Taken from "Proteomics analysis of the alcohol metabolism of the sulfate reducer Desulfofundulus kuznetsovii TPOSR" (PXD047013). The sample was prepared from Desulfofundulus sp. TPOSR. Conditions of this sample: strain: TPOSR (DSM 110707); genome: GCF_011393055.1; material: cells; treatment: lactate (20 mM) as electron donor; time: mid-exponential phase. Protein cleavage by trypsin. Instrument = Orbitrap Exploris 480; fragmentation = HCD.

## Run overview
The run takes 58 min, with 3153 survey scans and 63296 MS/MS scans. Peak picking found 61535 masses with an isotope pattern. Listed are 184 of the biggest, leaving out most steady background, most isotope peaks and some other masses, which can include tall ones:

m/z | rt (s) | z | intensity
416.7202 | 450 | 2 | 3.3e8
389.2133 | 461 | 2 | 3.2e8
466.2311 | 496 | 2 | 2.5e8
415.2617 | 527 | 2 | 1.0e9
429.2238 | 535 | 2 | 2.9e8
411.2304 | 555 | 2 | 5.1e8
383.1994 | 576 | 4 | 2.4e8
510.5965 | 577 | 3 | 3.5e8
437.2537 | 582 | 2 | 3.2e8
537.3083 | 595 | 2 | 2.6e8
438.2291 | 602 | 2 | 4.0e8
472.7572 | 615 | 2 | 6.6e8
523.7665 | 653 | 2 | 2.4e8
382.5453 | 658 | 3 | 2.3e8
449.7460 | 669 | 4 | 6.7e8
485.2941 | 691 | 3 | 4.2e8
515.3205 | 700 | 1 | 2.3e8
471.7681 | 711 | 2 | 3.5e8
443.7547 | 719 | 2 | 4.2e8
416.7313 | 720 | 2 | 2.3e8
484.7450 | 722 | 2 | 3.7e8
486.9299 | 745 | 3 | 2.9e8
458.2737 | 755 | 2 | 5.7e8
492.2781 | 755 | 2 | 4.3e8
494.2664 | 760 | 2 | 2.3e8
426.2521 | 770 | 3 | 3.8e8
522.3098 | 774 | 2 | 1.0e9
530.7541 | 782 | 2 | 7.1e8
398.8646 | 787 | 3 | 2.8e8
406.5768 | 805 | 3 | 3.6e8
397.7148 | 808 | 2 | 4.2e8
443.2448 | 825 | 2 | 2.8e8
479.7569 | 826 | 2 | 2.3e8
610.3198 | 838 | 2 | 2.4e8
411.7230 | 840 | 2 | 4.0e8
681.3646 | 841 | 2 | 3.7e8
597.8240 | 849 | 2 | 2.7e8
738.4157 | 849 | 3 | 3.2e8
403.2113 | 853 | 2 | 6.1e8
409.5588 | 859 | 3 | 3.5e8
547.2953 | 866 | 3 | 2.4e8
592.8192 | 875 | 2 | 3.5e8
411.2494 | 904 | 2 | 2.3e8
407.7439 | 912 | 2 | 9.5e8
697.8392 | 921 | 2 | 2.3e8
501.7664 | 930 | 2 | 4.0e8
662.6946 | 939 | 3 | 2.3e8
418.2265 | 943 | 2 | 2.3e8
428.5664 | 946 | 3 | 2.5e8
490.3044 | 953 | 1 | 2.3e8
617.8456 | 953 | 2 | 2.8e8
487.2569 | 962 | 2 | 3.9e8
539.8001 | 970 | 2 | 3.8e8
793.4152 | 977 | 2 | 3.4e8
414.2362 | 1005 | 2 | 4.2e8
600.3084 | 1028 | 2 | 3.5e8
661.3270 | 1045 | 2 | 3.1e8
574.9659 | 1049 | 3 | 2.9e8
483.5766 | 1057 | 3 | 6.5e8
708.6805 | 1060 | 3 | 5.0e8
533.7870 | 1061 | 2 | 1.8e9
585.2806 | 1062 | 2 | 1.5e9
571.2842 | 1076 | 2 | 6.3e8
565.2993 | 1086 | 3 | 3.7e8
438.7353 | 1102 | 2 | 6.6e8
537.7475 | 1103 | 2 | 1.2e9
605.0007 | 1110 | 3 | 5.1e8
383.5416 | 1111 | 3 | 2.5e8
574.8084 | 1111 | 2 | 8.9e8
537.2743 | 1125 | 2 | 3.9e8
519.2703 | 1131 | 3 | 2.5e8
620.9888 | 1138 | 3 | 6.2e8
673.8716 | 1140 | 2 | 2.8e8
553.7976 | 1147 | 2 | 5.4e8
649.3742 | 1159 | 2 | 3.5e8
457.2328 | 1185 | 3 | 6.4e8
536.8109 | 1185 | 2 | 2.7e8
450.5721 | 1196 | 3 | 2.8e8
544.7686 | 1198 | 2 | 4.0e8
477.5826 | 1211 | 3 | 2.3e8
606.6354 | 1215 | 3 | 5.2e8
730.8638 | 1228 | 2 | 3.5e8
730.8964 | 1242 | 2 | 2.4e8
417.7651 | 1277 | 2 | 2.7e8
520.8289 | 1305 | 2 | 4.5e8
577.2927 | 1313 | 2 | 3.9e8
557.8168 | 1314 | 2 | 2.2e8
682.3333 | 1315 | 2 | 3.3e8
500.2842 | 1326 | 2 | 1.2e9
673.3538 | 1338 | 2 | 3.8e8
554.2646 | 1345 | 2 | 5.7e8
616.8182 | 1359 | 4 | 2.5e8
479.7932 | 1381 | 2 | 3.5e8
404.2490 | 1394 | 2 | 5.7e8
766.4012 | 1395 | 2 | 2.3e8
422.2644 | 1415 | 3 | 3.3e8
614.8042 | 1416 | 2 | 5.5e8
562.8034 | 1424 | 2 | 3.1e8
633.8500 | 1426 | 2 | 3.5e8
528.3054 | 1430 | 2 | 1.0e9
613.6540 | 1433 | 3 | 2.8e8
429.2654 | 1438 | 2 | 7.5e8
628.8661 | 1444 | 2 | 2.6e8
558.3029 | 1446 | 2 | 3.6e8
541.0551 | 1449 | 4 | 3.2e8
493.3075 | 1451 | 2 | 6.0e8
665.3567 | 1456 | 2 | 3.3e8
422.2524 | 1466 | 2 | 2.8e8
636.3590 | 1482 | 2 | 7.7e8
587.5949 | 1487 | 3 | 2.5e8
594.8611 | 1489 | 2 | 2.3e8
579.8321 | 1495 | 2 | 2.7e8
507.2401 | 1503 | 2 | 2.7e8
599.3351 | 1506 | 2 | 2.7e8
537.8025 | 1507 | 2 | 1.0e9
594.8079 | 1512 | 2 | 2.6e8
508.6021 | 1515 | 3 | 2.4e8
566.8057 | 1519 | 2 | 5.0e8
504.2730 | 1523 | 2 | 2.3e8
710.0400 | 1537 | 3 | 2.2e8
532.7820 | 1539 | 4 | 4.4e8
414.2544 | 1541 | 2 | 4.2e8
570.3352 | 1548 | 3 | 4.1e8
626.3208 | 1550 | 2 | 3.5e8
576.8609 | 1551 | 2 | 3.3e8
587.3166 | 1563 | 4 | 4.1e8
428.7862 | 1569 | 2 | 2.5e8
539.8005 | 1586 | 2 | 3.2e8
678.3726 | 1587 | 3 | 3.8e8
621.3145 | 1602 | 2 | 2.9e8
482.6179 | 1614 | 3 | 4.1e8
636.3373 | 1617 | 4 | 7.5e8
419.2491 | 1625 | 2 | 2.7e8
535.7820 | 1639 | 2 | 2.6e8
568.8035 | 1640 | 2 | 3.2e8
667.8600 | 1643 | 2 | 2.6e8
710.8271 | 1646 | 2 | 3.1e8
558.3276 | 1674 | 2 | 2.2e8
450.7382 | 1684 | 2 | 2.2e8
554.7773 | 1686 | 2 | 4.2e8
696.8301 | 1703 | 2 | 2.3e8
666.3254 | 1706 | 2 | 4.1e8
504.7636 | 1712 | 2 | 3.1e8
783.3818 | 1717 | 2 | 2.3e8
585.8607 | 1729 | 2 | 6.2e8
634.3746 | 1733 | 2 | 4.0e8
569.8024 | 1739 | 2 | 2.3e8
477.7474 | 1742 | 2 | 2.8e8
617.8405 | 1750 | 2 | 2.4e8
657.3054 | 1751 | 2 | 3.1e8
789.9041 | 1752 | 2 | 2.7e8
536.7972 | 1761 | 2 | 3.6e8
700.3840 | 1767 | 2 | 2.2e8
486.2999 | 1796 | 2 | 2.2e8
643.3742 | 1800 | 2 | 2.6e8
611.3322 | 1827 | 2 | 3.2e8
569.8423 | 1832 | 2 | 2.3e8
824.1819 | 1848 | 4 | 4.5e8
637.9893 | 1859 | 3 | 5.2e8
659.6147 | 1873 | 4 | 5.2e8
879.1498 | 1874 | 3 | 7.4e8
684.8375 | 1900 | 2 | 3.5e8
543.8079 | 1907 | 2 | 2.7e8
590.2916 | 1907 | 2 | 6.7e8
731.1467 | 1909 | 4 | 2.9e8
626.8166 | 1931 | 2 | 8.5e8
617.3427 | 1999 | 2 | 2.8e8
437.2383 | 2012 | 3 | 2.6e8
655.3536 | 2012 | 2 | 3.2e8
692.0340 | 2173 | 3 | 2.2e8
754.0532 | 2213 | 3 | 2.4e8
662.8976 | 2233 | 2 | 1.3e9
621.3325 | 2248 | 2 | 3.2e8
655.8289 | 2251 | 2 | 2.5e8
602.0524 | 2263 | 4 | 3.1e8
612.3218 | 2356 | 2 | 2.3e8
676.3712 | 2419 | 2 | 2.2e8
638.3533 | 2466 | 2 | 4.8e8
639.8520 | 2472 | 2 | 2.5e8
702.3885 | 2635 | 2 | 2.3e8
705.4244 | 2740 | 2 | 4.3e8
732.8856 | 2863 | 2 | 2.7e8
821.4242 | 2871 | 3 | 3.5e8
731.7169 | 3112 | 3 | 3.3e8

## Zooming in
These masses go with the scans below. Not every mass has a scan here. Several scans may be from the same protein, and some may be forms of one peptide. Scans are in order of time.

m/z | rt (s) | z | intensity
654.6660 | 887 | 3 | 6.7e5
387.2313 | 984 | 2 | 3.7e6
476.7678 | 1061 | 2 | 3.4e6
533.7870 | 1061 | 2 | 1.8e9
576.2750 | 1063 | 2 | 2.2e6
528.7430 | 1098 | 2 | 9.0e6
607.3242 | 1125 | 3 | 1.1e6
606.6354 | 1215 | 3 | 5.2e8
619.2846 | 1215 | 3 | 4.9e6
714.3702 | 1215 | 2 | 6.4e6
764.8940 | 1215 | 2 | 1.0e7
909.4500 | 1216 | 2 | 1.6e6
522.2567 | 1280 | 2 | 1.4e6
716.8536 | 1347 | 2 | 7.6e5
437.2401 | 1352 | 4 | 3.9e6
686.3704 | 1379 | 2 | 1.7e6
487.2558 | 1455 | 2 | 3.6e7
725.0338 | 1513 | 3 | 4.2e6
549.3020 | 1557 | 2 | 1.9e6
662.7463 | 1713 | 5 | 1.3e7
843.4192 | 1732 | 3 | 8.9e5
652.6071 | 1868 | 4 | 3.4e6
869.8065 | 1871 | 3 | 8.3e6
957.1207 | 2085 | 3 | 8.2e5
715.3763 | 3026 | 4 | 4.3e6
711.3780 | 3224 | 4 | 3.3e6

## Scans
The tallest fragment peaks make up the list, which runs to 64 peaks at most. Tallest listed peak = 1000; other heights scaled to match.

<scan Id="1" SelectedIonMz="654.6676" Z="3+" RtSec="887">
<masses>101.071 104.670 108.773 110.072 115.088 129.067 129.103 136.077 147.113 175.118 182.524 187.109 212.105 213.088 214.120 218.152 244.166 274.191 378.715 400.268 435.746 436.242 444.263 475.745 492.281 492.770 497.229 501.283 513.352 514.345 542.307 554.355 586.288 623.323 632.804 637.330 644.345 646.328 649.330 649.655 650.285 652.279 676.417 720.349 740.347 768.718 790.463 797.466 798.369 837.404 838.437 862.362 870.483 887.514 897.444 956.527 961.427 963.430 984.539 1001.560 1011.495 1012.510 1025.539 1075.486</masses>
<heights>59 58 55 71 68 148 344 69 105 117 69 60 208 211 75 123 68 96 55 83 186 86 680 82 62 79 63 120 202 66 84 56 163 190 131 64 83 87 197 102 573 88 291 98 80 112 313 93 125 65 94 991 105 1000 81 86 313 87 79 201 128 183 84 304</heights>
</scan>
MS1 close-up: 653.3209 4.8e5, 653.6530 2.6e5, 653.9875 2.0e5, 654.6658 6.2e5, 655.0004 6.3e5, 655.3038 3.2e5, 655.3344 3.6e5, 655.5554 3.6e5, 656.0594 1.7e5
First choice: KGM[Oxidation]TTDPDVNPNYIRPK (prob. 0.99)
Protein: Adenylylsulfate reductase subunit A (SAMN02745219_03058, A0A1M6L506, Desulfofundulus thermosubterraneus)
Fragment matches: y1+ (147.113); y2+ (244.166); y3+ (400.268); y4+ (513.352); y5+ (676.417); y6+ (790.463); y7+ (887.514); y7++ (444.263); y8+ (1001.560); y8++ (501.283); b6+ (650.285); b8+ (862.362); b9+ (961.427); b10+ (1075.486); y1-H2O+ (129.103); y7-NH3+ (870.483); y7-NH3++ (435.746); y8-NH3+ (984.539); y8-NH3++ (492.770); y9-NH3++ (542.307); b6-CH4SO+ (586.288); b8-CH4SO+ (798.369); internal NP (212.105); internal DP (213.088); internal VN (214.120); imm(Y) (136.077)

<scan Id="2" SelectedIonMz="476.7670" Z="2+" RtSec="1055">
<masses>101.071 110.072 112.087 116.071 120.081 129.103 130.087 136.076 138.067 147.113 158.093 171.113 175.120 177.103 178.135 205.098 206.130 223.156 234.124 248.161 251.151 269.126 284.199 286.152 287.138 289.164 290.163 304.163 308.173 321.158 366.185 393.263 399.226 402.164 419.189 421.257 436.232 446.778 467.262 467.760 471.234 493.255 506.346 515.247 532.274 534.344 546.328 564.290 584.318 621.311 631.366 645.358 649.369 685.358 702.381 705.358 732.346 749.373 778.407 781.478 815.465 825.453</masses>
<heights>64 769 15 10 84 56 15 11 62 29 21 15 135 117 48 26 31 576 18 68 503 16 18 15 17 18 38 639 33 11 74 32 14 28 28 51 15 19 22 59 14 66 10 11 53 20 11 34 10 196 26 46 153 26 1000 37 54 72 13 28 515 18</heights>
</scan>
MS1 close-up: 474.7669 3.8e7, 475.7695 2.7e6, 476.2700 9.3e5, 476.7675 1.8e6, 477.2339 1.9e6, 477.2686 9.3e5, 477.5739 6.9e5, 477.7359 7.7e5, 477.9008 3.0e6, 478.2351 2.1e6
First choice: HLGLIDER (prob. 0.99)
Protein: Adenylylsulfate reductase subunit A (SAMN02745219_03058, A0A1M6L506, Desulfofundulus thermosubterraneus)
Fragment matches: y1+ (175.120); y2+ (304.163); y3+ (419.189); y4+ (532.274); y5+ (645.358); y6+ (702.381); y7+ (815.465); b2+ (251.151); b3+ (308.173); b4+ (421.257); b5+ (534.344); b6+ (649.369); b7+ (778.407); y1-NH3+ (158.093); y2-H2O+ (286.152); y2-NH3+ (287.138); y3-NH3+ (402.164); y4-NH3+ (515.247); y6-NH3+ (685.358); y7-H2O++ (399.226); b3-H2O+ (290.163); a2+ (223.156); a4+ (393.263); a5+ (506.346); parent-H2O++ (467.760); internal LG (171.113); internal LGL (284.199); imm(H) (110.072); imm(R-NH3) (112.087)

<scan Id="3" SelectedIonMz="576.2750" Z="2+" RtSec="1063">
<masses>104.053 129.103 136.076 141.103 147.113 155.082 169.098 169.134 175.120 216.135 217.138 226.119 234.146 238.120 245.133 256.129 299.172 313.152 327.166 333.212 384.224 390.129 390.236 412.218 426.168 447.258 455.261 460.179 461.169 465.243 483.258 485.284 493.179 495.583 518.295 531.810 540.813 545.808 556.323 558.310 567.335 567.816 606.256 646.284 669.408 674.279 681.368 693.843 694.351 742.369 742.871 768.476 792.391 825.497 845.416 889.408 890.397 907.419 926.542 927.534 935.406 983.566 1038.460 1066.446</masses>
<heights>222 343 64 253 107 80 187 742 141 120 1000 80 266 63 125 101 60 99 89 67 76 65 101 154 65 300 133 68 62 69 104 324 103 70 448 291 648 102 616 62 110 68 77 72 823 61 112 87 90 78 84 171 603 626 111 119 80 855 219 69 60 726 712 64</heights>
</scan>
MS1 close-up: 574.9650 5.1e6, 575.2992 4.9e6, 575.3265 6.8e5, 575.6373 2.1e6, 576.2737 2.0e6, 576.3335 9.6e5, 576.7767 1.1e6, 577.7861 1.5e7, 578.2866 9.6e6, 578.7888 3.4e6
First choice: IMDE[Dehydrated]YAGGVSK (prob. 0.80) or IMD[Dehydrated]EYAGGVSK (prob. 0.10)
Protein: Adenylylsulfate reductase subunit A (SAMN02745219_03058, A0A1M6L506, Desulfofundulus thermosubterraneus)
Fragment matches (best match): y1+ (147.113); y2+ (234.146); y3+ (333.212); y4+ (390.236); y5+ (447.258); y6+ (518.295); y8+ (792.391); y9+ (907.419); y10+ (1038.460); b2+ (245.133); y1-H2O+ (129.103); y2-H2O+ (216.135); y9-H2O+ (889.408); y9-NH3+ (890.397); a2+ (217.138); internal DE[Dehydrated]Y (390.129); internal DE[Dehydrated]YA (461.169); imm(M) (104.053); imm(Y) (136.076)

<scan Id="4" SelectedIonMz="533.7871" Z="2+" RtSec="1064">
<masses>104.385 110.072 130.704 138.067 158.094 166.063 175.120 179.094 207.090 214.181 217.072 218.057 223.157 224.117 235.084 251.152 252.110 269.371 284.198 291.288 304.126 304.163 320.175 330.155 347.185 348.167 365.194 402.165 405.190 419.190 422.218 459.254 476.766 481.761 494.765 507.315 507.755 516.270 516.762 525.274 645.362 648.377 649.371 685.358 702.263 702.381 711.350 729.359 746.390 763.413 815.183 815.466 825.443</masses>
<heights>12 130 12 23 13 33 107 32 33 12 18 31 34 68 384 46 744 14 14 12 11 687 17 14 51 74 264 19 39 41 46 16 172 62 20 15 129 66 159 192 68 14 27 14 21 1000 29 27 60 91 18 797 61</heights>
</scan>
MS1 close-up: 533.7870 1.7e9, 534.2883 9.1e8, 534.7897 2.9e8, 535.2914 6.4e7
Relative to scan 2, the neutral mass is about 114.04 Da heavier. The two peak together, so the shorter may have broken off the longer in the ion source. The peaks in common include that scan's y1+, y2+, y3+, y5+, y6+ and y7+. Shifted by that mass: scan 2's b2+ to 365.194 (b3+ here), b3+ to 422.218 (b4+ here), b6+ to 763.413 (b7+ here).
First choice: NHLGLIDER (prob. 0.99)
Protein: Adenylylsulfate reductase subunit A (SAMN02745219_03058, A0A1M6L506, Desulfofundulus thermosubterraneus)
Fragment matches: y1+ (175.120); y2+ (304.163); y3+ (419.190); y5+ (645.362); y6+ (702.381); y7+ (815.466); y8++ (476.766); b2+ (252.110); b3+ (365.194); b4+ (422.218); b7+ (763.413); y1-NH3+ (158.094); y3-NH3+ (402.165); y6-NH3+ (685.358); b2-NH3+ (235.084); b3-H2O+ (347.185); b3-NH3+ (348.167); b4-NH3+ (405.190); b7-NH3+ (746.390); a2+ (224.117); parent-NH3++ (525.274); internal HL-CO (223.157); internal HL (251.152); internal LGL (284.198); imm(H) (110.072)

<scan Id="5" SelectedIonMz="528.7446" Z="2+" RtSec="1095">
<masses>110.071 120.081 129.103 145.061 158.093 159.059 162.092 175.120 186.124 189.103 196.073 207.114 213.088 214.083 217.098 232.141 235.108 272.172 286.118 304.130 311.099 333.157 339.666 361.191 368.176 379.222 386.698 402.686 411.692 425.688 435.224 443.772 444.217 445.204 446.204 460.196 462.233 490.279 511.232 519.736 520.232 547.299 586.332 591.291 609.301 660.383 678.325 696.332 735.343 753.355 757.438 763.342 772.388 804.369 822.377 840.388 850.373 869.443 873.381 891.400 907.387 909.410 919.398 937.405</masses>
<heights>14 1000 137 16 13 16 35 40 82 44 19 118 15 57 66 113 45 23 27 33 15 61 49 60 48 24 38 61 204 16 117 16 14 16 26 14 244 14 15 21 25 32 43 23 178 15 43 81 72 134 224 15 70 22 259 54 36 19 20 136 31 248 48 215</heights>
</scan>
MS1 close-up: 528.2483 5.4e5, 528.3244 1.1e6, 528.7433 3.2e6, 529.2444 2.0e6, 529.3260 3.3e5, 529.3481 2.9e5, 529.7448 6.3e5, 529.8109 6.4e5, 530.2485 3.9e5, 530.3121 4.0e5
First choice: FSS[Dehydrated]GSFTEGR (prob. 0.80) or FSSGS[Dehydrated]FTEGR (prob. 0.10)
Protein: Adenylylsulfate reductase subunit A (SAMN02745219_03058, A0A1M6L506, Desulfofundulus thermosubterraneus)
Fragment matches (best match): y1+ (175.120); y2+ (232.141); y4+ (462.233); y5+ (609.301); y6+ (696.332); y7+ (753.355); y8+ (822.377); y8++ (411.692); y9+ (909.410); b2+ (235.108); b3+ (304.130); y1-NH3+ (158.093); y4-H2O+ (444.217); y4-NH3+ (445.204); y5-H2O+ (591.291); y6-H2O+ (678.325); y6-H2O++ (339.666); y7-H2O+ (735.343); y7-H2O++ (368.176); y8-H2O+ (804.369); y8-H2O++ (402.686); y9-H2O+ (891.400); y9-H2O++ (446.204); b2-H2O+ (217.098); b3-H2O+ (286.118); a2+ (207.114); parent-H2O++ (519.736); parent-NH3++ (520.232); internal GS (145.061); internal SS[Dehydrated]G-H2O (196.073); internal SS[Dehydrated]G (214.083); imm(F) (120.081)

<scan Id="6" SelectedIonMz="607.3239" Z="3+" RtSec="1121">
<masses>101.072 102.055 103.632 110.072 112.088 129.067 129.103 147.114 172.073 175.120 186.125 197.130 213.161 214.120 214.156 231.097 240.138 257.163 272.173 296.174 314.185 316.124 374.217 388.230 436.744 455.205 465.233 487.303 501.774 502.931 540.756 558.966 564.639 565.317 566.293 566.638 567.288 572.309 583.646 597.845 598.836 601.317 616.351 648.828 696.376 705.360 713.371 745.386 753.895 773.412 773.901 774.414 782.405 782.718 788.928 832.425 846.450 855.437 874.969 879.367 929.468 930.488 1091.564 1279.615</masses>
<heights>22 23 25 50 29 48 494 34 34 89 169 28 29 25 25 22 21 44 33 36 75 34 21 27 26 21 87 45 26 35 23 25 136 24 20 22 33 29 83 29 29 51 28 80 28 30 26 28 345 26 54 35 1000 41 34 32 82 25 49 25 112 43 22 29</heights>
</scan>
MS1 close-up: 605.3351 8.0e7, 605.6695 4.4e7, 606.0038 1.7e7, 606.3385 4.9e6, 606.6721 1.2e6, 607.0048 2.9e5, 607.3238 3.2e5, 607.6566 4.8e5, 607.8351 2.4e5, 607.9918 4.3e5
First choice: AGKGPIYMRTEEAIQR (prob. 0.99)
Protein: Adenylylsulfate reductase subunit A (SAMN02745219_03058, A0A1M6L506, Desulfofundulus thermosubterraneus)
Fragment matches: y1+ (175.120); y4+ (487.303); y5+ (616.351); y6+ (745.386); y8++ (501.774); y9++ (567.288); y10++ (648.828); y11++ (705.360); y12++ (753.895); y13++ (782.405); y14++ (846.450); y14+++ (564.639); y15++ (874.969); y15+++ (583.646); b2+ (129.067); b3+ (257.163); b4+ (314.185); y10-NH3+ (1279.615); y11-H2O++ (696.376); y13-H2O++ (773.412); y13-NH3++ (773.901); b3-NH3+ (240.138); b4-H2O+ (296.174); a2+ (101.072); parent-H2O+++ (601.317); internal GK (186.125); internal TE (231.097); imm(E) (102.055); imm(R-NH3) (112.088)

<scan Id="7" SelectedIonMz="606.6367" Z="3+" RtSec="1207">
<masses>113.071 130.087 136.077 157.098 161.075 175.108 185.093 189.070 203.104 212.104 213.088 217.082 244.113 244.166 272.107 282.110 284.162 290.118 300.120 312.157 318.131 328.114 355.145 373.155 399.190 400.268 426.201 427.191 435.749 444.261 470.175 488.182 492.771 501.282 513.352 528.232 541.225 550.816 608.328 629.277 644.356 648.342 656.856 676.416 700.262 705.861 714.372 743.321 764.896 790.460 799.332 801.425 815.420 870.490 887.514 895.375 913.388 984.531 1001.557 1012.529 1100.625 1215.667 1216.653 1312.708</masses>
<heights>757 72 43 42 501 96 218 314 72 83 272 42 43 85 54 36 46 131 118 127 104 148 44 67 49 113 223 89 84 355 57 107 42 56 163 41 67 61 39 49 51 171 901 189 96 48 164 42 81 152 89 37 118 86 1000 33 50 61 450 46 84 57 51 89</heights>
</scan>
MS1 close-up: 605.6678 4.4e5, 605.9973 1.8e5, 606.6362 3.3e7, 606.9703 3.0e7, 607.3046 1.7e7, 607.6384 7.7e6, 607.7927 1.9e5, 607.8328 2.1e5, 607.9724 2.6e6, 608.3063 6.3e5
Compared with scan 1, the neutral mass is about 144.09 Da lighter. Shared peaks include scan 1's y3+, y4+, y5+, y6+, y7+, y7++, y8+ and y8++.
First choice: GMTTDPDVNPNYIRPK (prob. 0.99)
Protein: Adenylylsulfate reductase subunit A (SAMN02745219_03058, A0A1M6L506, Desulfofundulus thermosubterraneus)
Fragment matches: y2+ (244.166); y3+ (400.268); y4+ (513.352); y5+ (676.416); y6+ (790.460); y7+ (887.514); y7++ (444.261); y8+ (1001.557); y8++ (501.282); y9+ (1100.625); y9++ (550.816); y10++ (608.328); y11+ (1312.708); y11++ (656.856); y12++ (714.372); y13++ (764.896); y14++ (815.420); b2+ (189.070); b3+ (290.118); y1-NH3+ (130.087); y7-NH3+ (870.490); y7-NH3++ (435.749); y8-NH3+ (984.531); y8-NH3++ (492.771); y11-NH3++ (648.342); y12-NH3++ (705.861); b3-H2O+ (272.107); b4-H2O+ (373.155); b5-H2O+ (488.182); b7-H2O+ (700.262); b8-H2O+ (799.332); a2+ (161.075); internal TT-CO (175.108); internal DP-CO (185.093); internal TT (203.104); internal NP (212.104); internal DP (213.088); internal TD (217.082); internal TTD-H2O (300.120); internal PDV (312.157); internal TTD (318.131); internal DPD (328.114); internal PDVN (426.201); internal PNYIR (644.356); imm(Y) (136.077)

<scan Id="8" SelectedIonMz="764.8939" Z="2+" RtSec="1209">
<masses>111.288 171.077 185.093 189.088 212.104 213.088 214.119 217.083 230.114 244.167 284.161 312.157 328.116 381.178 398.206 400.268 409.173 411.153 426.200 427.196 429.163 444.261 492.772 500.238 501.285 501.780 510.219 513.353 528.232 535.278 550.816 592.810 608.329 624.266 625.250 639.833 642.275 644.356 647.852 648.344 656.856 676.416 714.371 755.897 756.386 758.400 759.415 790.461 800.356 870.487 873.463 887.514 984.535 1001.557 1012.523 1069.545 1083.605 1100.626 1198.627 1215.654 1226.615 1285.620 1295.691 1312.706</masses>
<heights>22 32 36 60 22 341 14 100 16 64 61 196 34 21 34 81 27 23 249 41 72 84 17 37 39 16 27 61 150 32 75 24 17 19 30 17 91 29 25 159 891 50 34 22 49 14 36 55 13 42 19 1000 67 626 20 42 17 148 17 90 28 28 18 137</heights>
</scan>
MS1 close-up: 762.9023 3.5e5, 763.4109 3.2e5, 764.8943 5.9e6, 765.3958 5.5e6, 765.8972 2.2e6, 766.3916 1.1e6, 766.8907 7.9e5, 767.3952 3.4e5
Against scan 7, this peptide measures about 289.12 Da lighter. The two peak together, so the shorter may have broken off the longer in the ion source. Recurring here: that scan's y8+, y8++, y9+, y9++, y10++, y11+, y11++ and y12++.
First choice: TDPDVNPNYIRPK (prob. 0.99)
Protein: Adenylylsulfate reductase subunit A (SAMN02745219_03058, A0A1M6L506, Desulfofundulus thermosubterraneus)
Fragment matches: y2+ (244.167); y3+ (400.268); y4+ (513.353); y5+ (676.416); y6+ (790.461); y7+ (887.514); y7++ (444.261); y8+ (1001.557); y8++ (501.285); y9+ (1100.626); y9++ (550.816); y10+ (1215.654); y10++ (608.329); y11+ (1312.706); y11++ (656.856); y12++ (714.371); b2+ (217.083); b4+ (429.163); b5+ (528.232); b6+ (642.275); b11+ (1285.620); y7-NH3+ (870.487); y8-NH3+ (984.535); y8-NH3++ (492.772); y9-NH3+ (1083.605); y10-NH3+ (1198.627); y11-NH3+ (1295.691); y11-H2O++ (647.852); y11-NH3++ (648.344); b4-H2O+ (411.153); b5-H2O+ (510.219); b6-H2O+ (624.266); b6-NH3+ (625.250); a2+ (189.088); a5+ (500.238); parent-NH3++ (756.386); internal DP-CO (185.093); internal NP (212.104); internal DP (213.088); internal VN (214.119); internal PDV (312.157); internal DPD (328.116); internal PDVN (426.200); internal PNYIR (644.356)

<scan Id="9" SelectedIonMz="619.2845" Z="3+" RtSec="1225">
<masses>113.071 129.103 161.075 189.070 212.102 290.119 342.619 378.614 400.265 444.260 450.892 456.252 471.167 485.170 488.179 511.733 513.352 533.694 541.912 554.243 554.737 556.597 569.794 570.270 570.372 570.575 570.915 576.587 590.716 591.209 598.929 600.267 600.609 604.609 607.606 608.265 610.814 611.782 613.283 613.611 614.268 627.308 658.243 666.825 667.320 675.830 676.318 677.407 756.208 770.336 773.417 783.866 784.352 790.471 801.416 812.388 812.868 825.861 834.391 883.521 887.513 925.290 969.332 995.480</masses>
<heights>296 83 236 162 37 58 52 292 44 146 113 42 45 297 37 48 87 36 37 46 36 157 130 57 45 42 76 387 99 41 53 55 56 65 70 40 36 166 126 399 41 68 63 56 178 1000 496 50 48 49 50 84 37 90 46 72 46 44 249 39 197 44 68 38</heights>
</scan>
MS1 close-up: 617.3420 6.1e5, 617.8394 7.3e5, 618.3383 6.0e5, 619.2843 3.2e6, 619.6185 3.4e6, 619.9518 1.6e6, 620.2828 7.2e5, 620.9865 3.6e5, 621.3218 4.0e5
Against scan 7, this peptide measures about 37.94 Da heavier. Recurring here: scan 7's b2+, b3+, y3+, y4+, y7+ and y7++. Moved by the same mass, divided by the ion's charge: scan 7's y10++ to 627.308, y11++ to 675.830, y13++ to 783.866, y14++ to 834.391.
First choice: GMTTDPDVNPNYIRPK, carrying a calcium ion in place of two protons (+37.947 Da) at an undetermined site (prob. 0.90)
Protein: Adenylylsulfate reductase subunit A (SAMN02745219_03058, A0A1M6L506, Desulfofundulus thermosubterraneus)
Fragment matches: y3+ (400.265); y4+ (513.352); y7+ (887.513); y7++ (444.260); y10++ (627.308); y11++ (675.830); y13++ (783.866); y14++ (834.391); y14+++ (556.597); b2+ (189.070); b3+ (290.119); b9+ (969.332); y1-H2O+ (129.103); y11-H2O++ (666.825); y11-NH3++ (667.320); b5-H2O+ (488.179); a2+ (161.075); parent-H2O+++ (613.283); parent-NH3+++ (613.611); internal NP (212.102)

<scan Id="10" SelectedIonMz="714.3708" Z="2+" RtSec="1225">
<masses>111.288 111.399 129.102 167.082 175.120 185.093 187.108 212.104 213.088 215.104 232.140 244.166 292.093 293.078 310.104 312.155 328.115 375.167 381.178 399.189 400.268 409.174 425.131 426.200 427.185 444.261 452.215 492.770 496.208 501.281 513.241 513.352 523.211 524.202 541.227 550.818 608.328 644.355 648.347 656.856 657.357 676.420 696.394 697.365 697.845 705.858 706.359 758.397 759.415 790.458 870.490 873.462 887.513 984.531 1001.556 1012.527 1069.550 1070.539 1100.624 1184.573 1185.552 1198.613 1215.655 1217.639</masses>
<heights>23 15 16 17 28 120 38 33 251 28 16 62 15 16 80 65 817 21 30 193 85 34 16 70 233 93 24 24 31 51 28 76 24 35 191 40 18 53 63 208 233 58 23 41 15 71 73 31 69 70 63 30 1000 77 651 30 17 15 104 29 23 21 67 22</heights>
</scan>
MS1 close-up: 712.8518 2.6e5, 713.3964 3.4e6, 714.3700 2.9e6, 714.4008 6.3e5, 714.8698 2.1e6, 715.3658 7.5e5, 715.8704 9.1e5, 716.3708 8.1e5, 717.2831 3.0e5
Relative to scan 8, the neutral mass is about 101.05 Da lighter. The two peak together, so the shorter may have broken off the longer in the ion source. Shared peaks include that scan's y7++, y8+, y8++, y9+, y9++, y10+, y10++ and y11++. Moved by the same mass: that scan's b4+ to 328.115 (b3+ here), b5+ to 427.185 (b4+ here), b6+ to 541.227 (b5+ here), b11+ to 1184.573 (b10+ here).
First choice: DPDVNPNYIRPK (prob. 0.99)
Protein: Adenylylsulfate reductase subunit A (SAMN02745219_03058, A0A1M6L506, Desulfofundulus thermosubterraneus)
Fragment matches: y2+ (244.166); y3+ (400.268); y4+ (513.352); y5+ (676.420); y6+ (790.458); y7+ (887.513); y7++ (444.261); y8+ (1001.556); y8++ (501.281); y9+ (1100.624); y9++ (550.818); y10+ (1215.655); y10++ (608.328); y11++ (656.856); b2+ (213.088); b3+ (328.115); b4+ (427.185); b5+ (541.227); b10+ (1184.573); y1-H2O+ (129.102); y7-NH3+ (870.490); y8-NH3+ (984.531); y8-NH3++ (492.770); y11-NH3++ (648.347); b3-H2O+ (310.104); b4-H2O+ (409.174); b5-NH3+ (524.202); a2+ (185.093); a4+ (399.189); parent-NH3++ (705.858); internal DV-CO (187.108); internal NP (212.104); internal DV (215.104); internal PDV (312.155); internal PNY (375.167); internal PDVN (426.200); internal PNYIR (644.355); y11++ iso1 (657.357); parent-NH3++ iso1 (706.359)

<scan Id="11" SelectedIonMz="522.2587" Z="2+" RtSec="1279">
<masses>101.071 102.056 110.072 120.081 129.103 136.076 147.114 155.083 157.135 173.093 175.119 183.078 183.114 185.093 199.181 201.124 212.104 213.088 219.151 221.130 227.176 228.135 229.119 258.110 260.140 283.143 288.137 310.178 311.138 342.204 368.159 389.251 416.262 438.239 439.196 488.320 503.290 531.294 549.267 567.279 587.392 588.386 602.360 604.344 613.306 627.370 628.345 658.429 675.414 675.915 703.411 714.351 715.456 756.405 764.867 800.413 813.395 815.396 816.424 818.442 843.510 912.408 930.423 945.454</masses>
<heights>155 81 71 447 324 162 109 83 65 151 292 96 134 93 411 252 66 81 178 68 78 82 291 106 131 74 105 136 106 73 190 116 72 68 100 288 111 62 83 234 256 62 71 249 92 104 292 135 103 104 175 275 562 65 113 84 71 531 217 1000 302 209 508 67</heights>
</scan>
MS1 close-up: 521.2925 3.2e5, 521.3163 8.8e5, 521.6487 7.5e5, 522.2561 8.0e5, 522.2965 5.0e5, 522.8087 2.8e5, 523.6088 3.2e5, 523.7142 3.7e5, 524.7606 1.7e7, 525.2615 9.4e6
First choice: LDTFEQYK (prob. 0.99)
Protein: Adenylylsulfate reductase subunit A (SAMN02745219_03058, A0A1M6L506, Desulfofundulus thermosubterraneus)
Fragment matches: y1+ (147.114); y2+ (310.178); y3+ (438.239); y4+ (567.279); y5+ (714.351); y6+ (815.396); y7+ (930.423); b2+ (229.119); y1-H2O+ (129.103); y4-H2O+ (549.267); y7-H2O+ (912.408); a2+ (201.124); imm(Q) (101.071); imm(E) (102.056); imm(F) (120.081); imm(Y) (136.076)

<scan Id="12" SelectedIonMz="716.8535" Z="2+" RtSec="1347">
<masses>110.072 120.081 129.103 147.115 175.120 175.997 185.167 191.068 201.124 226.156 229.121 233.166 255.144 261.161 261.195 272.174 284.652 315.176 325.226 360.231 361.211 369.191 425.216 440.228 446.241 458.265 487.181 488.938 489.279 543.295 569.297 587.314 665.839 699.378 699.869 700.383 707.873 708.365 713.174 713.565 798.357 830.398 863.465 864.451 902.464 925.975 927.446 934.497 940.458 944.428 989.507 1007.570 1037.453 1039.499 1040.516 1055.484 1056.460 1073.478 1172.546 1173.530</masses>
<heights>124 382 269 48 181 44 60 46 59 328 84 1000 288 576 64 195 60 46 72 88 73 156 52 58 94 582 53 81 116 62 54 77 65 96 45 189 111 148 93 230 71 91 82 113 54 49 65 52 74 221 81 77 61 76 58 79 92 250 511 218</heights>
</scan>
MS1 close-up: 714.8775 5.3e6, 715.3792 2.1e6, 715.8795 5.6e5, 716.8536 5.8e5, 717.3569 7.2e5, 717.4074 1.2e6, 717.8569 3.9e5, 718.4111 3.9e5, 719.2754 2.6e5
First choice: FIVENNEEPKVD (prob. 0.99)
Protein: Adenylylsulfate reductase subunit A (SAMN02745219_03058, A0A1M6L506, Desulfofundulus thermosubterraneus)
Fragment matches: y3+ (361.211); y4+ (458.265); y5+ (587.314); y7+ (830.398); y8+ (944.428); y9+ (1073.478); y10+ (1172.546); b2+ (261.161); b3+ (360.231); b4+ (489.279); y5-H2O+ (569.297); y9-NH3+ (1056.460); b9-NH3+ (1055.484); a2+ (233.166); internal VE-CO (201.124); internal PK (226.156); internal VE (229.121); internal PKV (325.226); internal ENNE (487.181); imm(F) (120.081)

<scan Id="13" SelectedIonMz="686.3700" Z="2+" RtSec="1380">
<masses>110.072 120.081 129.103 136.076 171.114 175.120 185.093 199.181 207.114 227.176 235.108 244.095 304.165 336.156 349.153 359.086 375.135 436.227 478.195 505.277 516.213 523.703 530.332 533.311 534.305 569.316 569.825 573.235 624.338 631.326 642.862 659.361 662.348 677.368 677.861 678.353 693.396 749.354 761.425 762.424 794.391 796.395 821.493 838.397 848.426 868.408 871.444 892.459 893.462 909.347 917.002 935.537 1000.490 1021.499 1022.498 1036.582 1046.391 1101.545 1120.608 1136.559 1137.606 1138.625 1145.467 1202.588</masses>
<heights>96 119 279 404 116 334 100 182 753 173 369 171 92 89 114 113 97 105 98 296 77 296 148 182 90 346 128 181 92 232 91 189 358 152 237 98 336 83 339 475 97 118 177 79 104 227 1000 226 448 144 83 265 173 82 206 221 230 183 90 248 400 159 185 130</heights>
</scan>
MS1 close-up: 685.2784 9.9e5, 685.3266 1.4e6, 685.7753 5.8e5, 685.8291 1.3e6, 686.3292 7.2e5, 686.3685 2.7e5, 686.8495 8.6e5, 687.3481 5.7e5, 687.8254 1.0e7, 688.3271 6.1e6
First choice: SFTTNKYLLER (prob. 0.99)
Protein: Adenylylsulfate reductase subunit A (SAMN02745219_03058, A0A1M6L506, Desulfofundulus thermosubterraneus)
Fragment matches: y1+ (175.120); y2+ (304.165); y4+ (530.332); y5+ (693.396); y6+ (821.493); y7+ (935.537); y8+ (1036.582); y9++ (569.316); y10++ (642.862); b2+ (235.108); b3+ (336.156); y9-NH3+ (1120.608); a2+ (207.114); parent-H2O++ (677.368); parent-NH3++ (677.861); imm(F) (120.081); imm(Y) (136.076)

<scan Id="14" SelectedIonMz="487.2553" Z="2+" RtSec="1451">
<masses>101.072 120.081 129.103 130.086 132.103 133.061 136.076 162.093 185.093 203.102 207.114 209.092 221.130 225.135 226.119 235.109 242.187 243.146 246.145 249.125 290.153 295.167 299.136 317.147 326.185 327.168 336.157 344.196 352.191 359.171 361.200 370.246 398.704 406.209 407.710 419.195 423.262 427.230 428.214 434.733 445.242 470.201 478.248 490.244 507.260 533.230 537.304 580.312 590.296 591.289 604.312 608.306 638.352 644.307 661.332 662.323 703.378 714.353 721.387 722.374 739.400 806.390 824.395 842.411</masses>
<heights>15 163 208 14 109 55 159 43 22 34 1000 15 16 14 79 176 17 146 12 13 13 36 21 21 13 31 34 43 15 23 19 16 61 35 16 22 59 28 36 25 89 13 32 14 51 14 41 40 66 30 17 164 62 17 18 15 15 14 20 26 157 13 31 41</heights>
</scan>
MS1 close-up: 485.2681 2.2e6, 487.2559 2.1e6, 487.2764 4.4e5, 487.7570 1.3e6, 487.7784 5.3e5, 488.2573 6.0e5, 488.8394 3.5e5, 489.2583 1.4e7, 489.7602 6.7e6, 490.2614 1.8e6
Compared with scan 13, this peptide measures about 398.23 Da lighter. The peaks in common include scan 13's b2+ and b3+. Shifted by that mass: that scan's y4+ to 132.103 (y1+ here), y5+ to 295.167 (y2+ here), y6+ to 423.262 (y3+ here), y7+ to 537.304 (y4+ here), y8+ to 638.352 (y5+ here).
First choice: SFTTNKYL (prob. 0.99)
Protein: Adenylylsulfate reductase subunit A (SAMN02745219_03058, A0A1M6L506, Desulfofundulus thermosubterraneus)
Fragment matches: y1+ (132.103); y2+ (295.167); y3+ (423.262); y4+ (537.304); y5+ (638.352); y6+ (739.400); b2+ (235.109); b3+ (336.157); b7+ (842.411); y6-H2O+ (721.387); y6-NH3+ (722.374); y6-H2O++ (361.200); y7-H2O++ (434.733); b4-H2O+ (419.195); b6-H2O+ (661.332); b6-NH3+ (662.323); b7-H2O+ (824.395); a2+ (207.114); parent-H2O++ (478.248); internal TT-H2O (185.093); internal TT (203.102); internal FT-CO (221.130); internal NK (243.146); internal FT (249.125); internal TTN-H2O (299.136); internal TTN (317.147); internal TNK-H2O (326.185); internal TNK (344.196); internal NKY (406.209); internal TTNK (445.242); internal TNKY (507.260); imm(F) (120.081); imm(Y) (136.076)

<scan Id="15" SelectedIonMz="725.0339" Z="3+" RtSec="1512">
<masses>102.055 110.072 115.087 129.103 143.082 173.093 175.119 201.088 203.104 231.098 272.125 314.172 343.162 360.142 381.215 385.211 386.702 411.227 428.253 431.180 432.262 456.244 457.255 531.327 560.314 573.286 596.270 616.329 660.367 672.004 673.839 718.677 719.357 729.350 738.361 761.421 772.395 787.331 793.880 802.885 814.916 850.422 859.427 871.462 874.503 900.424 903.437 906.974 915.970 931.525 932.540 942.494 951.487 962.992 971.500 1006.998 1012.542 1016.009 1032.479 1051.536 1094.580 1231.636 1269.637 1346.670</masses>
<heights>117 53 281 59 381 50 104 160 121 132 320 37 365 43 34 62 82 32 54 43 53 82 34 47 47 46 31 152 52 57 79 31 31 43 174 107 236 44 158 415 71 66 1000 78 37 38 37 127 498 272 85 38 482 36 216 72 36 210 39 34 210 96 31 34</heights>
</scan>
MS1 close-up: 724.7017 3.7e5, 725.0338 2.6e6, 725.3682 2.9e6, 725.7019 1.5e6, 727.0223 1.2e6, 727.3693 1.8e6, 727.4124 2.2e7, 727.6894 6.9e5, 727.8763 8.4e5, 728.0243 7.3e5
First choice: TEEAIQRLAEEMPDEKQR (prob. 0.90)
Protein: Adenylylsulfate reductase subunit A (SAMN02745219_03058, A0A1M6L506, Desulfofundulus thermosubterraneus)
Fragment matches: y1+ (175.119); y4+ (560.314); y6+ (772.395); y6++ (386.702); y7+ (903.437); y8+ (1032.479); b2+ (231.098); b3+ (360.142); b4+ (431.180); b9+ (1012.542); y16-H2O++ (962.992); a2+ (203.104); parent-NH3+++ (719.357); imm(E) (102.055)

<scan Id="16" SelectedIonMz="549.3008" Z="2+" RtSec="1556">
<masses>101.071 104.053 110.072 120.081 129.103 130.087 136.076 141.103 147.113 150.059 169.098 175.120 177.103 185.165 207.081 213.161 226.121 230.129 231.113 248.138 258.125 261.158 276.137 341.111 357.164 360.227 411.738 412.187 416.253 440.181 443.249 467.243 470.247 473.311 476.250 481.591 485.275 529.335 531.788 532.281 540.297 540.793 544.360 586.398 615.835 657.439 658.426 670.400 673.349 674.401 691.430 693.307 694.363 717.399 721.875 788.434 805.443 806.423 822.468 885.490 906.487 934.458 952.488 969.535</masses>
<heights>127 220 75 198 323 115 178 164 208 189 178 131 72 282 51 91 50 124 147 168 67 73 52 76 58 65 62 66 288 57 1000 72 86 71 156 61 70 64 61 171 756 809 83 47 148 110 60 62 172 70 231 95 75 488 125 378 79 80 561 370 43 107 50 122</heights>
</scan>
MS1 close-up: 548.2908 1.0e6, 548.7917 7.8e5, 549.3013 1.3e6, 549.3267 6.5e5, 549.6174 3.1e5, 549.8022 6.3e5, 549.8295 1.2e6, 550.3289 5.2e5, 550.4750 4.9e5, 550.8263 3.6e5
First choice: QFMFRLQK (prob. 0.98)
Protein: Adenylylsulfate reductase subunit A (SAMN02745219_03058, A0A1M6L506, Desulfofundulus thermosubterraneus)
Fragment matches: y1+ (147.113); y4+ (544.360); y5+ (691.430); y6+ (822.468); y6++ (411.738); y7+ (969.535); y7++ (485.275); b2+ (276.137); b7++ (476.250); y1-H2O+ (129.103); y1-NH3+ (130.087); y5-NH3+ (674.401); y6-NH3+ (805.443); b2-H2O+ (258.125); b7-NH3+ (934.458); b7-H2O++ (467.243); a1+ (101.071); a2+ (248.138); parent-H2O++ (540.297); parent-NH3++ (540.793); imm(M) (104.053); imm(F) (120.081)
Likely interfering peptide: VLPAGMLPATK, 2+, precursor 549.33. Ions: b2+ (213.161); y4+ (416.253); y5+ (529.335); y7+ (717.399); y8+ (788.434); y9+ (885.490)

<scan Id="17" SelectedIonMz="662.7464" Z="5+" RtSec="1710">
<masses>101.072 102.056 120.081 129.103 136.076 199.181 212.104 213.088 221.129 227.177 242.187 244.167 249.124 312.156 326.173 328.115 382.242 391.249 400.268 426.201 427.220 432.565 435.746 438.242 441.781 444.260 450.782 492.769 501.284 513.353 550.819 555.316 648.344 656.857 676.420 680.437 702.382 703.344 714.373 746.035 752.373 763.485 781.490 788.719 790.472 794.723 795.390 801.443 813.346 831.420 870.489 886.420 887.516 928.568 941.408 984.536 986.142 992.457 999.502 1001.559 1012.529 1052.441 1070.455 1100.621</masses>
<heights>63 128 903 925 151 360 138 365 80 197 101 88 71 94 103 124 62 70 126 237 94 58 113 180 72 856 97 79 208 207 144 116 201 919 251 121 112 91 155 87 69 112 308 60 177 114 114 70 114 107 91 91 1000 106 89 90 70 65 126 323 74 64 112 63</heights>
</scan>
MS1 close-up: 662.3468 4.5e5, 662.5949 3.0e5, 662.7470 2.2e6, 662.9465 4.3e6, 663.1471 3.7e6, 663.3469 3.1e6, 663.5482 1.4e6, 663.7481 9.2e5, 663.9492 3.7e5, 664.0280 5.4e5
First choice: VLKPLD[Methyl]TFEQYKGM[Oxidation]TTDPDVNPNYIRPK (prob. 0.25) or VLK[Methyl]PLDTFEQYKGM[Oxidation]TTDPDVNPNYIRPK (prob. 0.05) or another sequence or form (prob. 0.70)
Protein: Adenylylsulfate reductase subunit A (SAMN02745219_03058, A0A1M6L506, Desulfofundulus thermosubterraneus), if the peptide is right
Fragment matches (best match): y2+ (244.167); y3+ (400.268); y4+ (513.353); y5+ (676.420); y6+ (790.472); y7+ (887.516); y7++ (444.260); y8+ (1001.559); y8++ (501.284); y9+ (1100.621); y9++ (550.819); y11++ (656.857); y11+++ (438.242); y12++ (714.373); y20+++ (794.723); b6+ (680.437); b7+ (781.490); b7++ (391.249); b8+ (928.568); b17++ (999.502); y1-H2O+ (129.103); y7-NH3+ (870.489); y7-NH3++ (435.746); y8-NH3+ (984.536); y8-NH3++ (492.769); y11-NH3++ (648.344); b7-H2O+ (763.485); b7-H2O++ (382.242); internal NP (212.104); internal DP (213.088); internal TF-CO (221.129); internal LK (242.187); internal TF (249.124); internal PDV (312.156); internal DPD (328.115); internal PDVN (426.201); imm(Q) (101.072); imm(E) (102.056); imm(F) (120.081); imm(Y) (136.076)

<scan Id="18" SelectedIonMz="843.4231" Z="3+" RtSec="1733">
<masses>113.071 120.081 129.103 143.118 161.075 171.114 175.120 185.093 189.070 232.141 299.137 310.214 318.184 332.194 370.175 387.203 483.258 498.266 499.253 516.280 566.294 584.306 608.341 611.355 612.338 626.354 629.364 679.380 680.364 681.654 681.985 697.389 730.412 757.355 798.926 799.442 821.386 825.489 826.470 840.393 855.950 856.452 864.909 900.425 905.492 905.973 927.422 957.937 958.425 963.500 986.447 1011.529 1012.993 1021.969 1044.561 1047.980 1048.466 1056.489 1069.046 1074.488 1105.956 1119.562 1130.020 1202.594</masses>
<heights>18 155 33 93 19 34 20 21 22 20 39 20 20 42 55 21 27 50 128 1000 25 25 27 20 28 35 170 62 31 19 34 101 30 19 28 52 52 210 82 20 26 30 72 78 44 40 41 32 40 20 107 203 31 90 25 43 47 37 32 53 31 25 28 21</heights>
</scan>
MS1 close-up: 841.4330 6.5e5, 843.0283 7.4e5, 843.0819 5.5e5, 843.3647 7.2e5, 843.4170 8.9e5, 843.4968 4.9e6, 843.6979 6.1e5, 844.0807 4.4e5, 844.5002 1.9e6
First choice: GMTTDPDVNPNYIRPKQFMFR isolated at M+1 (prob. 0.90)
Protein: Adenylylsulfate reductase subunit A (SAMN02745219_03058, A0A1M6L506, Desulfofundulus thermosubterraneus)
Fragment matches: y1+ (175.120); y6+ (856.452); y12++ (798.926); y13++ (855.950); y14++ (905.492); y16++ (1011.529); y17++ (1069.046); y18++ (1119.562); b2+ (189.070); a2+ (161.075); imm(F) (120.081)

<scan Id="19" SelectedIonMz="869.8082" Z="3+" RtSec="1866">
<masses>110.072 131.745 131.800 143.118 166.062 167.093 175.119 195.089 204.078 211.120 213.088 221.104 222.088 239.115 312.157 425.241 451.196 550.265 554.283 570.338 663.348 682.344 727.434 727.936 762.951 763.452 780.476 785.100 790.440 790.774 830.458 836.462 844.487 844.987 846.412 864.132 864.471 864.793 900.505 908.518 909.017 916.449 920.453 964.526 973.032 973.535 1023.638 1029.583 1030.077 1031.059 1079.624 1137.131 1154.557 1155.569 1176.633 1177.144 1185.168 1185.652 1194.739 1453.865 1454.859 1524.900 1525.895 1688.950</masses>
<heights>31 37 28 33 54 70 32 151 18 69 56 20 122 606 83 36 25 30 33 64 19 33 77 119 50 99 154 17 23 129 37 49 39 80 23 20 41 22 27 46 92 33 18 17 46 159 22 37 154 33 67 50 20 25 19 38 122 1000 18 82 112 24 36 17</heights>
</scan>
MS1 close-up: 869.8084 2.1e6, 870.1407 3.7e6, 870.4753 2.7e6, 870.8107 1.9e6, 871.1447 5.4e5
First choice: THPDVLEQYAPYGLTK[Methyl]PIPANLR (prob. 0.85) or another sequence or form (prob. 0.15)
Protein: Adenylylsulfate reductase subunit A (SAMN02745219_03058, A0A1M6L506, Desulfofundulus thermosubterraneus)
Fragment matches: y1+ (175.119); y5+ (570.338); y7+ (780.476); y9+ (1023.638); y13+ (1453.865); y13++ (727.434); y14+ (1524.900); y14++ (762.951); y15++ (844.487); y16++ (908.518); y17++ (973.032); y18++ (1029.583); y21++ (1185.168); y21+++ (790.440); b2+ (239.115); b4+ (451.196); b5+ (550.265); b6+ (663.348); b8+ (920.453); b10+ (1154.557); y7-NH3+ (763.452); y17-NH3++ (964.526); y21-NH3++ (1176.633); b2-H2O+ (221.104); a2+ (211.120); parent-NH3+++ (864.132); internal PDV (312.157); internal PDVL (425.241); internal PDVLE (554.283); internal PDVLEQ (682.344); imm(H) (110.072); y13++ iso1 (727.936); parent-NH3+++ iso1 (864.471); y16++ iso1 (909.017); b10+ iso1 (1155.569); y21-NH3++ iso1 (1177.144); y13+ iso1 (1454.859); y14+ iso1 (1525.895)

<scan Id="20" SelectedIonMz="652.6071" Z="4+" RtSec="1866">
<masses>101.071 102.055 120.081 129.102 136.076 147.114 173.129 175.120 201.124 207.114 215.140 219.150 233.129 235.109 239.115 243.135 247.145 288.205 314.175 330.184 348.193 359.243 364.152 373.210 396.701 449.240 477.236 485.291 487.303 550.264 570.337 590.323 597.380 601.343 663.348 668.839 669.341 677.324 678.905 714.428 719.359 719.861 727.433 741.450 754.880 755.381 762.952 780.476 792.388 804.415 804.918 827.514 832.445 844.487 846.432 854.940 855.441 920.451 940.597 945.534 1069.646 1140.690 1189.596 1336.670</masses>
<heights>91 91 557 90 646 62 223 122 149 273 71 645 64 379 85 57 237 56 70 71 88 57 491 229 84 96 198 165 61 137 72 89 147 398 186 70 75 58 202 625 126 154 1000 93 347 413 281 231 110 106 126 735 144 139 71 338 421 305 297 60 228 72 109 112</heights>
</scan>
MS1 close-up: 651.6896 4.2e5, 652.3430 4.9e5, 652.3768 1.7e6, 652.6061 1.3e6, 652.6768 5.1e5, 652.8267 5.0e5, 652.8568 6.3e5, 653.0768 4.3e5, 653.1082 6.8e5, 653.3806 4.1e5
Same neutral mass as scan 19, at another charge and at about the same time. The peaks in common include scan 19's b6+, b8+, y1+, y5+, y7+, y13++, y14++ and y15++.
First choice: THPDVLEQYAPYGLTK[Methyl]PIPANLR (prob. 0.85) or another sequence or form (prob. 0.15)
Protein: Adenylylsulfate reductase subunit A (SAMN02745219_03058, A0A1M6L506, Desulfofundulus thermosubterraneus)
Fragment matches: y1+ (175.120); y2+ (288.205); y5+ (570.337); y7+ (780.476); y11++ (597.380); y12++ (678.905); y13++ (727.433); y13+++ (485.291); y14++ (762.952); y15++ (844.487); b2+ (239.115); b5+ (550.264); b6+ (663.348); b7+ (792.388); b7++ (396.701); b8+ (920.451); imm(Q) (101.071); imm(E) (102.055); imm(Y) (136.076)

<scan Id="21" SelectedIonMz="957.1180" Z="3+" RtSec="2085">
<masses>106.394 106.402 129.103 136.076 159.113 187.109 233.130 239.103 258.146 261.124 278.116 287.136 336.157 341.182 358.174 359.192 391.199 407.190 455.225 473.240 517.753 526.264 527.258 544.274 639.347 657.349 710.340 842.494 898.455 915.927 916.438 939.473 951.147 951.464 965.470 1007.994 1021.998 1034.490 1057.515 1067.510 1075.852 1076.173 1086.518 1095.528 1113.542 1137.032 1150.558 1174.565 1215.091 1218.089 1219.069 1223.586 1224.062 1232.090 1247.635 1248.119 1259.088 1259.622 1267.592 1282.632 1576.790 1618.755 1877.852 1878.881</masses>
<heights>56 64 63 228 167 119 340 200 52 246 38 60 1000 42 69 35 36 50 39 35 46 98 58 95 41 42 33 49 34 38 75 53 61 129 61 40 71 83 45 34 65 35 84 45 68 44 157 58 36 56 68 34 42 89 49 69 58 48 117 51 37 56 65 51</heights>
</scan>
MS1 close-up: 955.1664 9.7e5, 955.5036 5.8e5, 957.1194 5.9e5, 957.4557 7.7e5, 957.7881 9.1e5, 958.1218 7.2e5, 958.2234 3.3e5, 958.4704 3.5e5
First choice: SVATNALGEDYMKTHPDVLEQYAPYG (prob. 0.99)
Protein: Adenylylsulfate reductase subunit A (SAMN02745219_03058, A0A1M6L506, Desulfofundulus thermosubterraneus)
Fragment matches: y2+ (239.103); y3+ (336.157); y4+ (407.190); b2+ (187.109); b3+ (258.146); b4+ (359.192); b5+ (473.240); b6+ (544.274); b7+ (657.349); b15+ (1618.755); b17++ (915.927); b18++ (965.470); b19++ (1021.998); b20++ (1086.518); b21++ (1150.558); b22++ (1232.090); b23++ (1267.592); b4-H2O+ (341.182); b5-H2O+ (455.225); b6-H2O+ (526.264); b7-H2O+ (639.347); b22-NH3++ (1223.586); b23-NH3++ (1259.088); a2+ (159.113); internal PY-CO (233.130); internal PY (261.124); internal ATN (287.136); internal ATNA (358.174); imm(Y) (136.076)

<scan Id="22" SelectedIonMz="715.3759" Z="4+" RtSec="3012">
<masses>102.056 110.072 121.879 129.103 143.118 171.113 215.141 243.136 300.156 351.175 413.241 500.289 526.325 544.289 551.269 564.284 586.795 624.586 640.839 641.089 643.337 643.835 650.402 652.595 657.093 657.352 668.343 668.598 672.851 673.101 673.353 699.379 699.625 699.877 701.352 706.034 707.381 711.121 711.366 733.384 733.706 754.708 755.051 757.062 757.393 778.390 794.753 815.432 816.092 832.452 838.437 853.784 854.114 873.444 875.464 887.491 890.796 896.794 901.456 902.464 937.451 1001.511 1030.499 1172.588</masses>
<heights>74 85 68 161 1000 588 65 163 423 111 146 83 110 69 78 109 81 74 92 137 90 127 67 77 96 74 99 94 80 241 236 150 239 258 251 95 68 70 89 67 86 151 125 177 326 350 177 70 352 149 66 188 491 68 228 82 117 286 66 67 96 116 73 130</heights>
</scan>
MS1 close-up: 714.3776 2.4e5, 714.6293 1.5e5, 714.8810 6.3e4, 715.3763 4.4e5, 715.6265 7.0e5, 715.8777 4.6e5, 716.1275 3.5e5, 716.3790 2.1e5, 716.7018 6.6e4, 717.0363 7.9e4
First choice: GLELLAM[Oxidation]LKEDSEKLAAESLHELM[Oxidation]R (prob. 0.99)
Protein: Adenylylsulfate reductase subunit A (SAMN02745219_03058, A0A1M6L506, Desulfofundulus thermosubterraneus)
Fragment matches: y4+ (564.284); y5+ (701.352); y5++ (351.175); y7+ (901.456); y8+ (1030.499); y9++ (551.269); y10+ (1172.588); y10++ (586.795); y11++ (643.337); y12++ (707.381); y14++ (815.432); y16++ (937.451); y17++ (1001.511); y19+++ (754.708); y20+++ (778.390); y21+++ (816.092); y22+++ (853.784); y23+++ (896.794); y23++++ (672.851); b2+ (171.113); b3+ (300.156); b4+ (413.241); b5+ (526.325); a2+ (143.118); parent-CH4SO++++ (699.379); parent-NH3++++ (711.121); internal LE-CO (215.141); internal LE (243.136); imm(E) (102.056); imm(H) (110.072); y11++ iso1 (643.835); y23++++ iso1 (673.101); y23++++ iso2 (673.353); parent-CH4SO++++ iso1 (699.625); parent-CH4SO++++ iso2 (699.877); parent-NH3++++ iso1 (711.366); y22+++ iso1 (854.114); y7+ iso1 (902.464)

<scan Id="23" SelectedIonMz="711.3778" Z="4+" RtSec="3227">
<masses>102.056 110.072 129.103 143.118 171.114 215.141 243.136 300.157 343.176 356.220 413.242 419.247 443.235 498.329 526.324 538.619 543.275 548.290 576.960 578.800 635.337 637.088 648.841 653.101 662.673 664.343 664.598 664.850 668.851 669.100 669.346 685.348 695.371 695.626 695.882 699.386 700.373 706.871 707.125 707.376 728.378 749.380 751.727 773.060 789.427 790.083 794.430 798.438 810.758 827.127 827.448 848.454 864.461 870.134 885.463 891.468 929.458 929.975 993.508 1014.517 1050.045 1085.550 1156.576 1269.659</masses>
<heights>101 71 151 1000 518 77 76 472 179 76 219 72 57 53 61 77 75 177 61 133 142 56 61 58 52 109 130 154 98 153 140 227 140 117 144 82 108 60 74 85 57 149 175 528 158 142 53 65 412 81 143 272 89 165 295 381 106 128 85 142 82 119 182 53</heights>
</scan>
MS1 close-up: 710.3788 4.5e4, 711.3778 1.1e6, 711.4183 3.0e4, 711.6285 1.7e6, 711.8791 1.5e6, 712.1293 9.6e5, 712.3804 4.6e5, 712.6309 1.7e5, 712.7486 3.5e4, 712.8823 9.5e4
Against scan 22, this peptide measures about 15.99 Da lighter. Shared peaks include scan 22's b2+, b3+, b4+ and b5+. Shifted by that mass, divided by the ion's charge: scan 22's y4+ to 548.290, y5+ to 685.348, y5++ to 343.176, y7+ to 885.463, y8+ to 1014.517.
First choice: GLELLAM[Oxidation]LKEDSEKLAAESLHELMR (prob. 0.99)
Protein: Adenylylsulfate reductase subunit A (SAMN02745219_03058, A0A1M6L506, Desulfofundulus thermosubterraneus)
Fragment matches: y3+ (419.247); y4+ (548.290); y5+ (685.348); y5++ (343.176); y6+ (798.438); y7+ (885.463); y7++ (443.235); y8+ (1014.517); y9+ (1085.550); y9++ (543.275); y10+ (1156.576); y10++ (578.800); y11+ (1269.659); y11++ (635.337); y12++ (699.386); y14+++ (538.619); y15+++ (576.960); y16++ (929.458); y17++ (993.508); y17+++ (662.673); y18++ (1050.045); y18+++ (700.373); y19+++ (749.380); y20+++ (773.060); y21+++ (810.758); y22+++ (848.454); y23+++ (891.468); y23++++ (668.851); b2+ (171.114); b3+ (300.157); b4+ (413.242); b5+ (526.324); a2+ (143.118); a5+ (498.329); parent-H2O++++ (706.871); parent-NH3++++ (707.125); internal LE-CO (215.141); internal LE (243.136); internal LEL (356.220); imm(E) (102.056); imm(H) (110.072); y23++++ iso1 (669.100); y23++++ iso2 (669.346); parent-NH3++++ iso1 (707.376)

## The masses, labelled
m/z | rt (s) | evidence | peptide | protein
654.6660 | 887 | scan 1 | KGM[Oxidation]TTDPDVNPNYIRPK | Adenylylsulfate reductase subunit A (A0A1M6L506)
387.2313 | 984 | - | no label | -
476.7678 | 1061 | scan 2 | HLGLIDER | Adenylylsulfate reductase subunit A (A0A1M6L506)
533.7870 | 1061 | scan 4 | NHLGLIDER | Adenylylsulfate reductase subunit A (A0A1M6L506)
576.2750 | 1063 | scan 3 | IMDE[Dehydrated]YAGGVSK (site uncertain) | Adenylylsulfate reductase subunit A (A0A1M6L506)
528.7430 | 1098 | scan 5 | FSS[Dehydrated]GSFTEGR (site uncertain) | Adenylylsulfate reductase subunit A (A0A1M6L506)
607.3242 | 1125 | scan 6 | AGKGPIYMRTEEAIQR | Adenylylsulfate reductase subunit A (A0A1M6L506)
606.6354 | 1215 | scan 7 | GMTTDPDVNPNYIRPK | Adenylylsulfate reductase subunit A (A0A1M6L506)
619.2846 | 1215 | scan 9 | GMTTDPDVNPNYIRPK with a calcium ion in place of two protons (+37.947 Da) (unlocalised) | Adenylylsulfate reductase subunit A (A0A1M6L506)
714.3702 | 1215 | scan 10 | DPDVNPNYIRPK | Adenylylsulfate reductase subunit A (A0A1M6L506)
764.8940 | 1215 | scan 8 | TDPDVNPNYIRPK | Adenylylsulfate reductase subunit A (A0A1M6L506)
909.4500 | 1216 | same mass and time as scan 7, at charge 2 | GMTTDPDVNPNYIRPK | Adenylylsulfate reductase subunit A (A0A1M6L506)
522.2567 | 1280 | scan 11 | LDTFEQYK | Adenylylsulfate reductase subunit A (A0A1M6L506)
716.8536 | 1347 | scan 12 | FIVENNEEPKVD | Adenylylsulfate reductase subunit A (A0A1M6L506)
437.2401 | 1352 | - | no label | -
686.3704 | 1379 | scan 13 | SFTTNKYLLER | Adenylylsulfate reductase subunit A (A0A1M6L506)
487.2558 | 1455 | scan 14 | SFTTNKYL | Adenylylsulfate reductase subunit A (A0A1M6L506)
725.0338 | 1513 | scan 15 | TEEAIQRLAEEMPDEKQR | Adenylylsulfate reductase subunit A (A0A1M6L506)
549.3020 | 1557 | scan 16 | QFMFRLQK | Adenylylsulfate reductase subunit A (A0A1M6L506)
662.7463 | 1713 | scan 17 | VLKPLD[Methyl]TFEQYKGM[Oxidation]TTDPDVNPNYIRPK (only a guess) | Adenylylsulfate reductase subunit A (A0A1M6L506), if the peptide is right
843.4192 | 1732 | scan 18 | GMTTDPDVNPNYIRPKQFMFR isolated at M+1 | Adenylylsulfate reductase subunit A (A0A1M6L506)
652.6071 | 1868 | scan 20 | THPDVLEQYAPYGLTK[Methyl]PIPANLR | Adenylylsulfate reductase subunit A (A0A1M6L506)
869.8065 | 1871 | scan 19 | THPDVLEQYAPYGLTK[Methyl]PIPANLR | Adenylylsulfate reductase subunit A (A0A1M6L506)
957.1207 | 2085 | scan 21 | SVATNALGEDYMKTHPDVLEQYAPYG | Adenylylsulfate reductase subunit A (A0A1M6L506)
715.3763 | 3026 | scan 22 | GLELLAM[Oxidation]LKEDSEKLAAESLHELM[Oxidation]R | Adenylylsulfate reductase subunit A (A0A1M6L506)
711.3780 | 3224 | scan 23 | GLELLAM[Oxidation]LKEDSEKLAAESLHELMR | Adenylylsulfate reductase subunit A (A0A1M6L506)

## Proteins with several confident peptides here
- Scans 1, 2, 3, 4, 5, 6, 7, 8, 9, 10, 11, 12, 13, 14, 15, 16, 18, 19, 20, 21, 22 and 23: 19 peptides of Adenylylsulfate reductase subunit A (SAMN02745219_03058, A0A1M6L506, Desulfofundulus thermosubterraneus). These scans cover residues 267-338, 435-444, 453-464 and 479-557 of its 627 residues. Scan 17 may belong here too.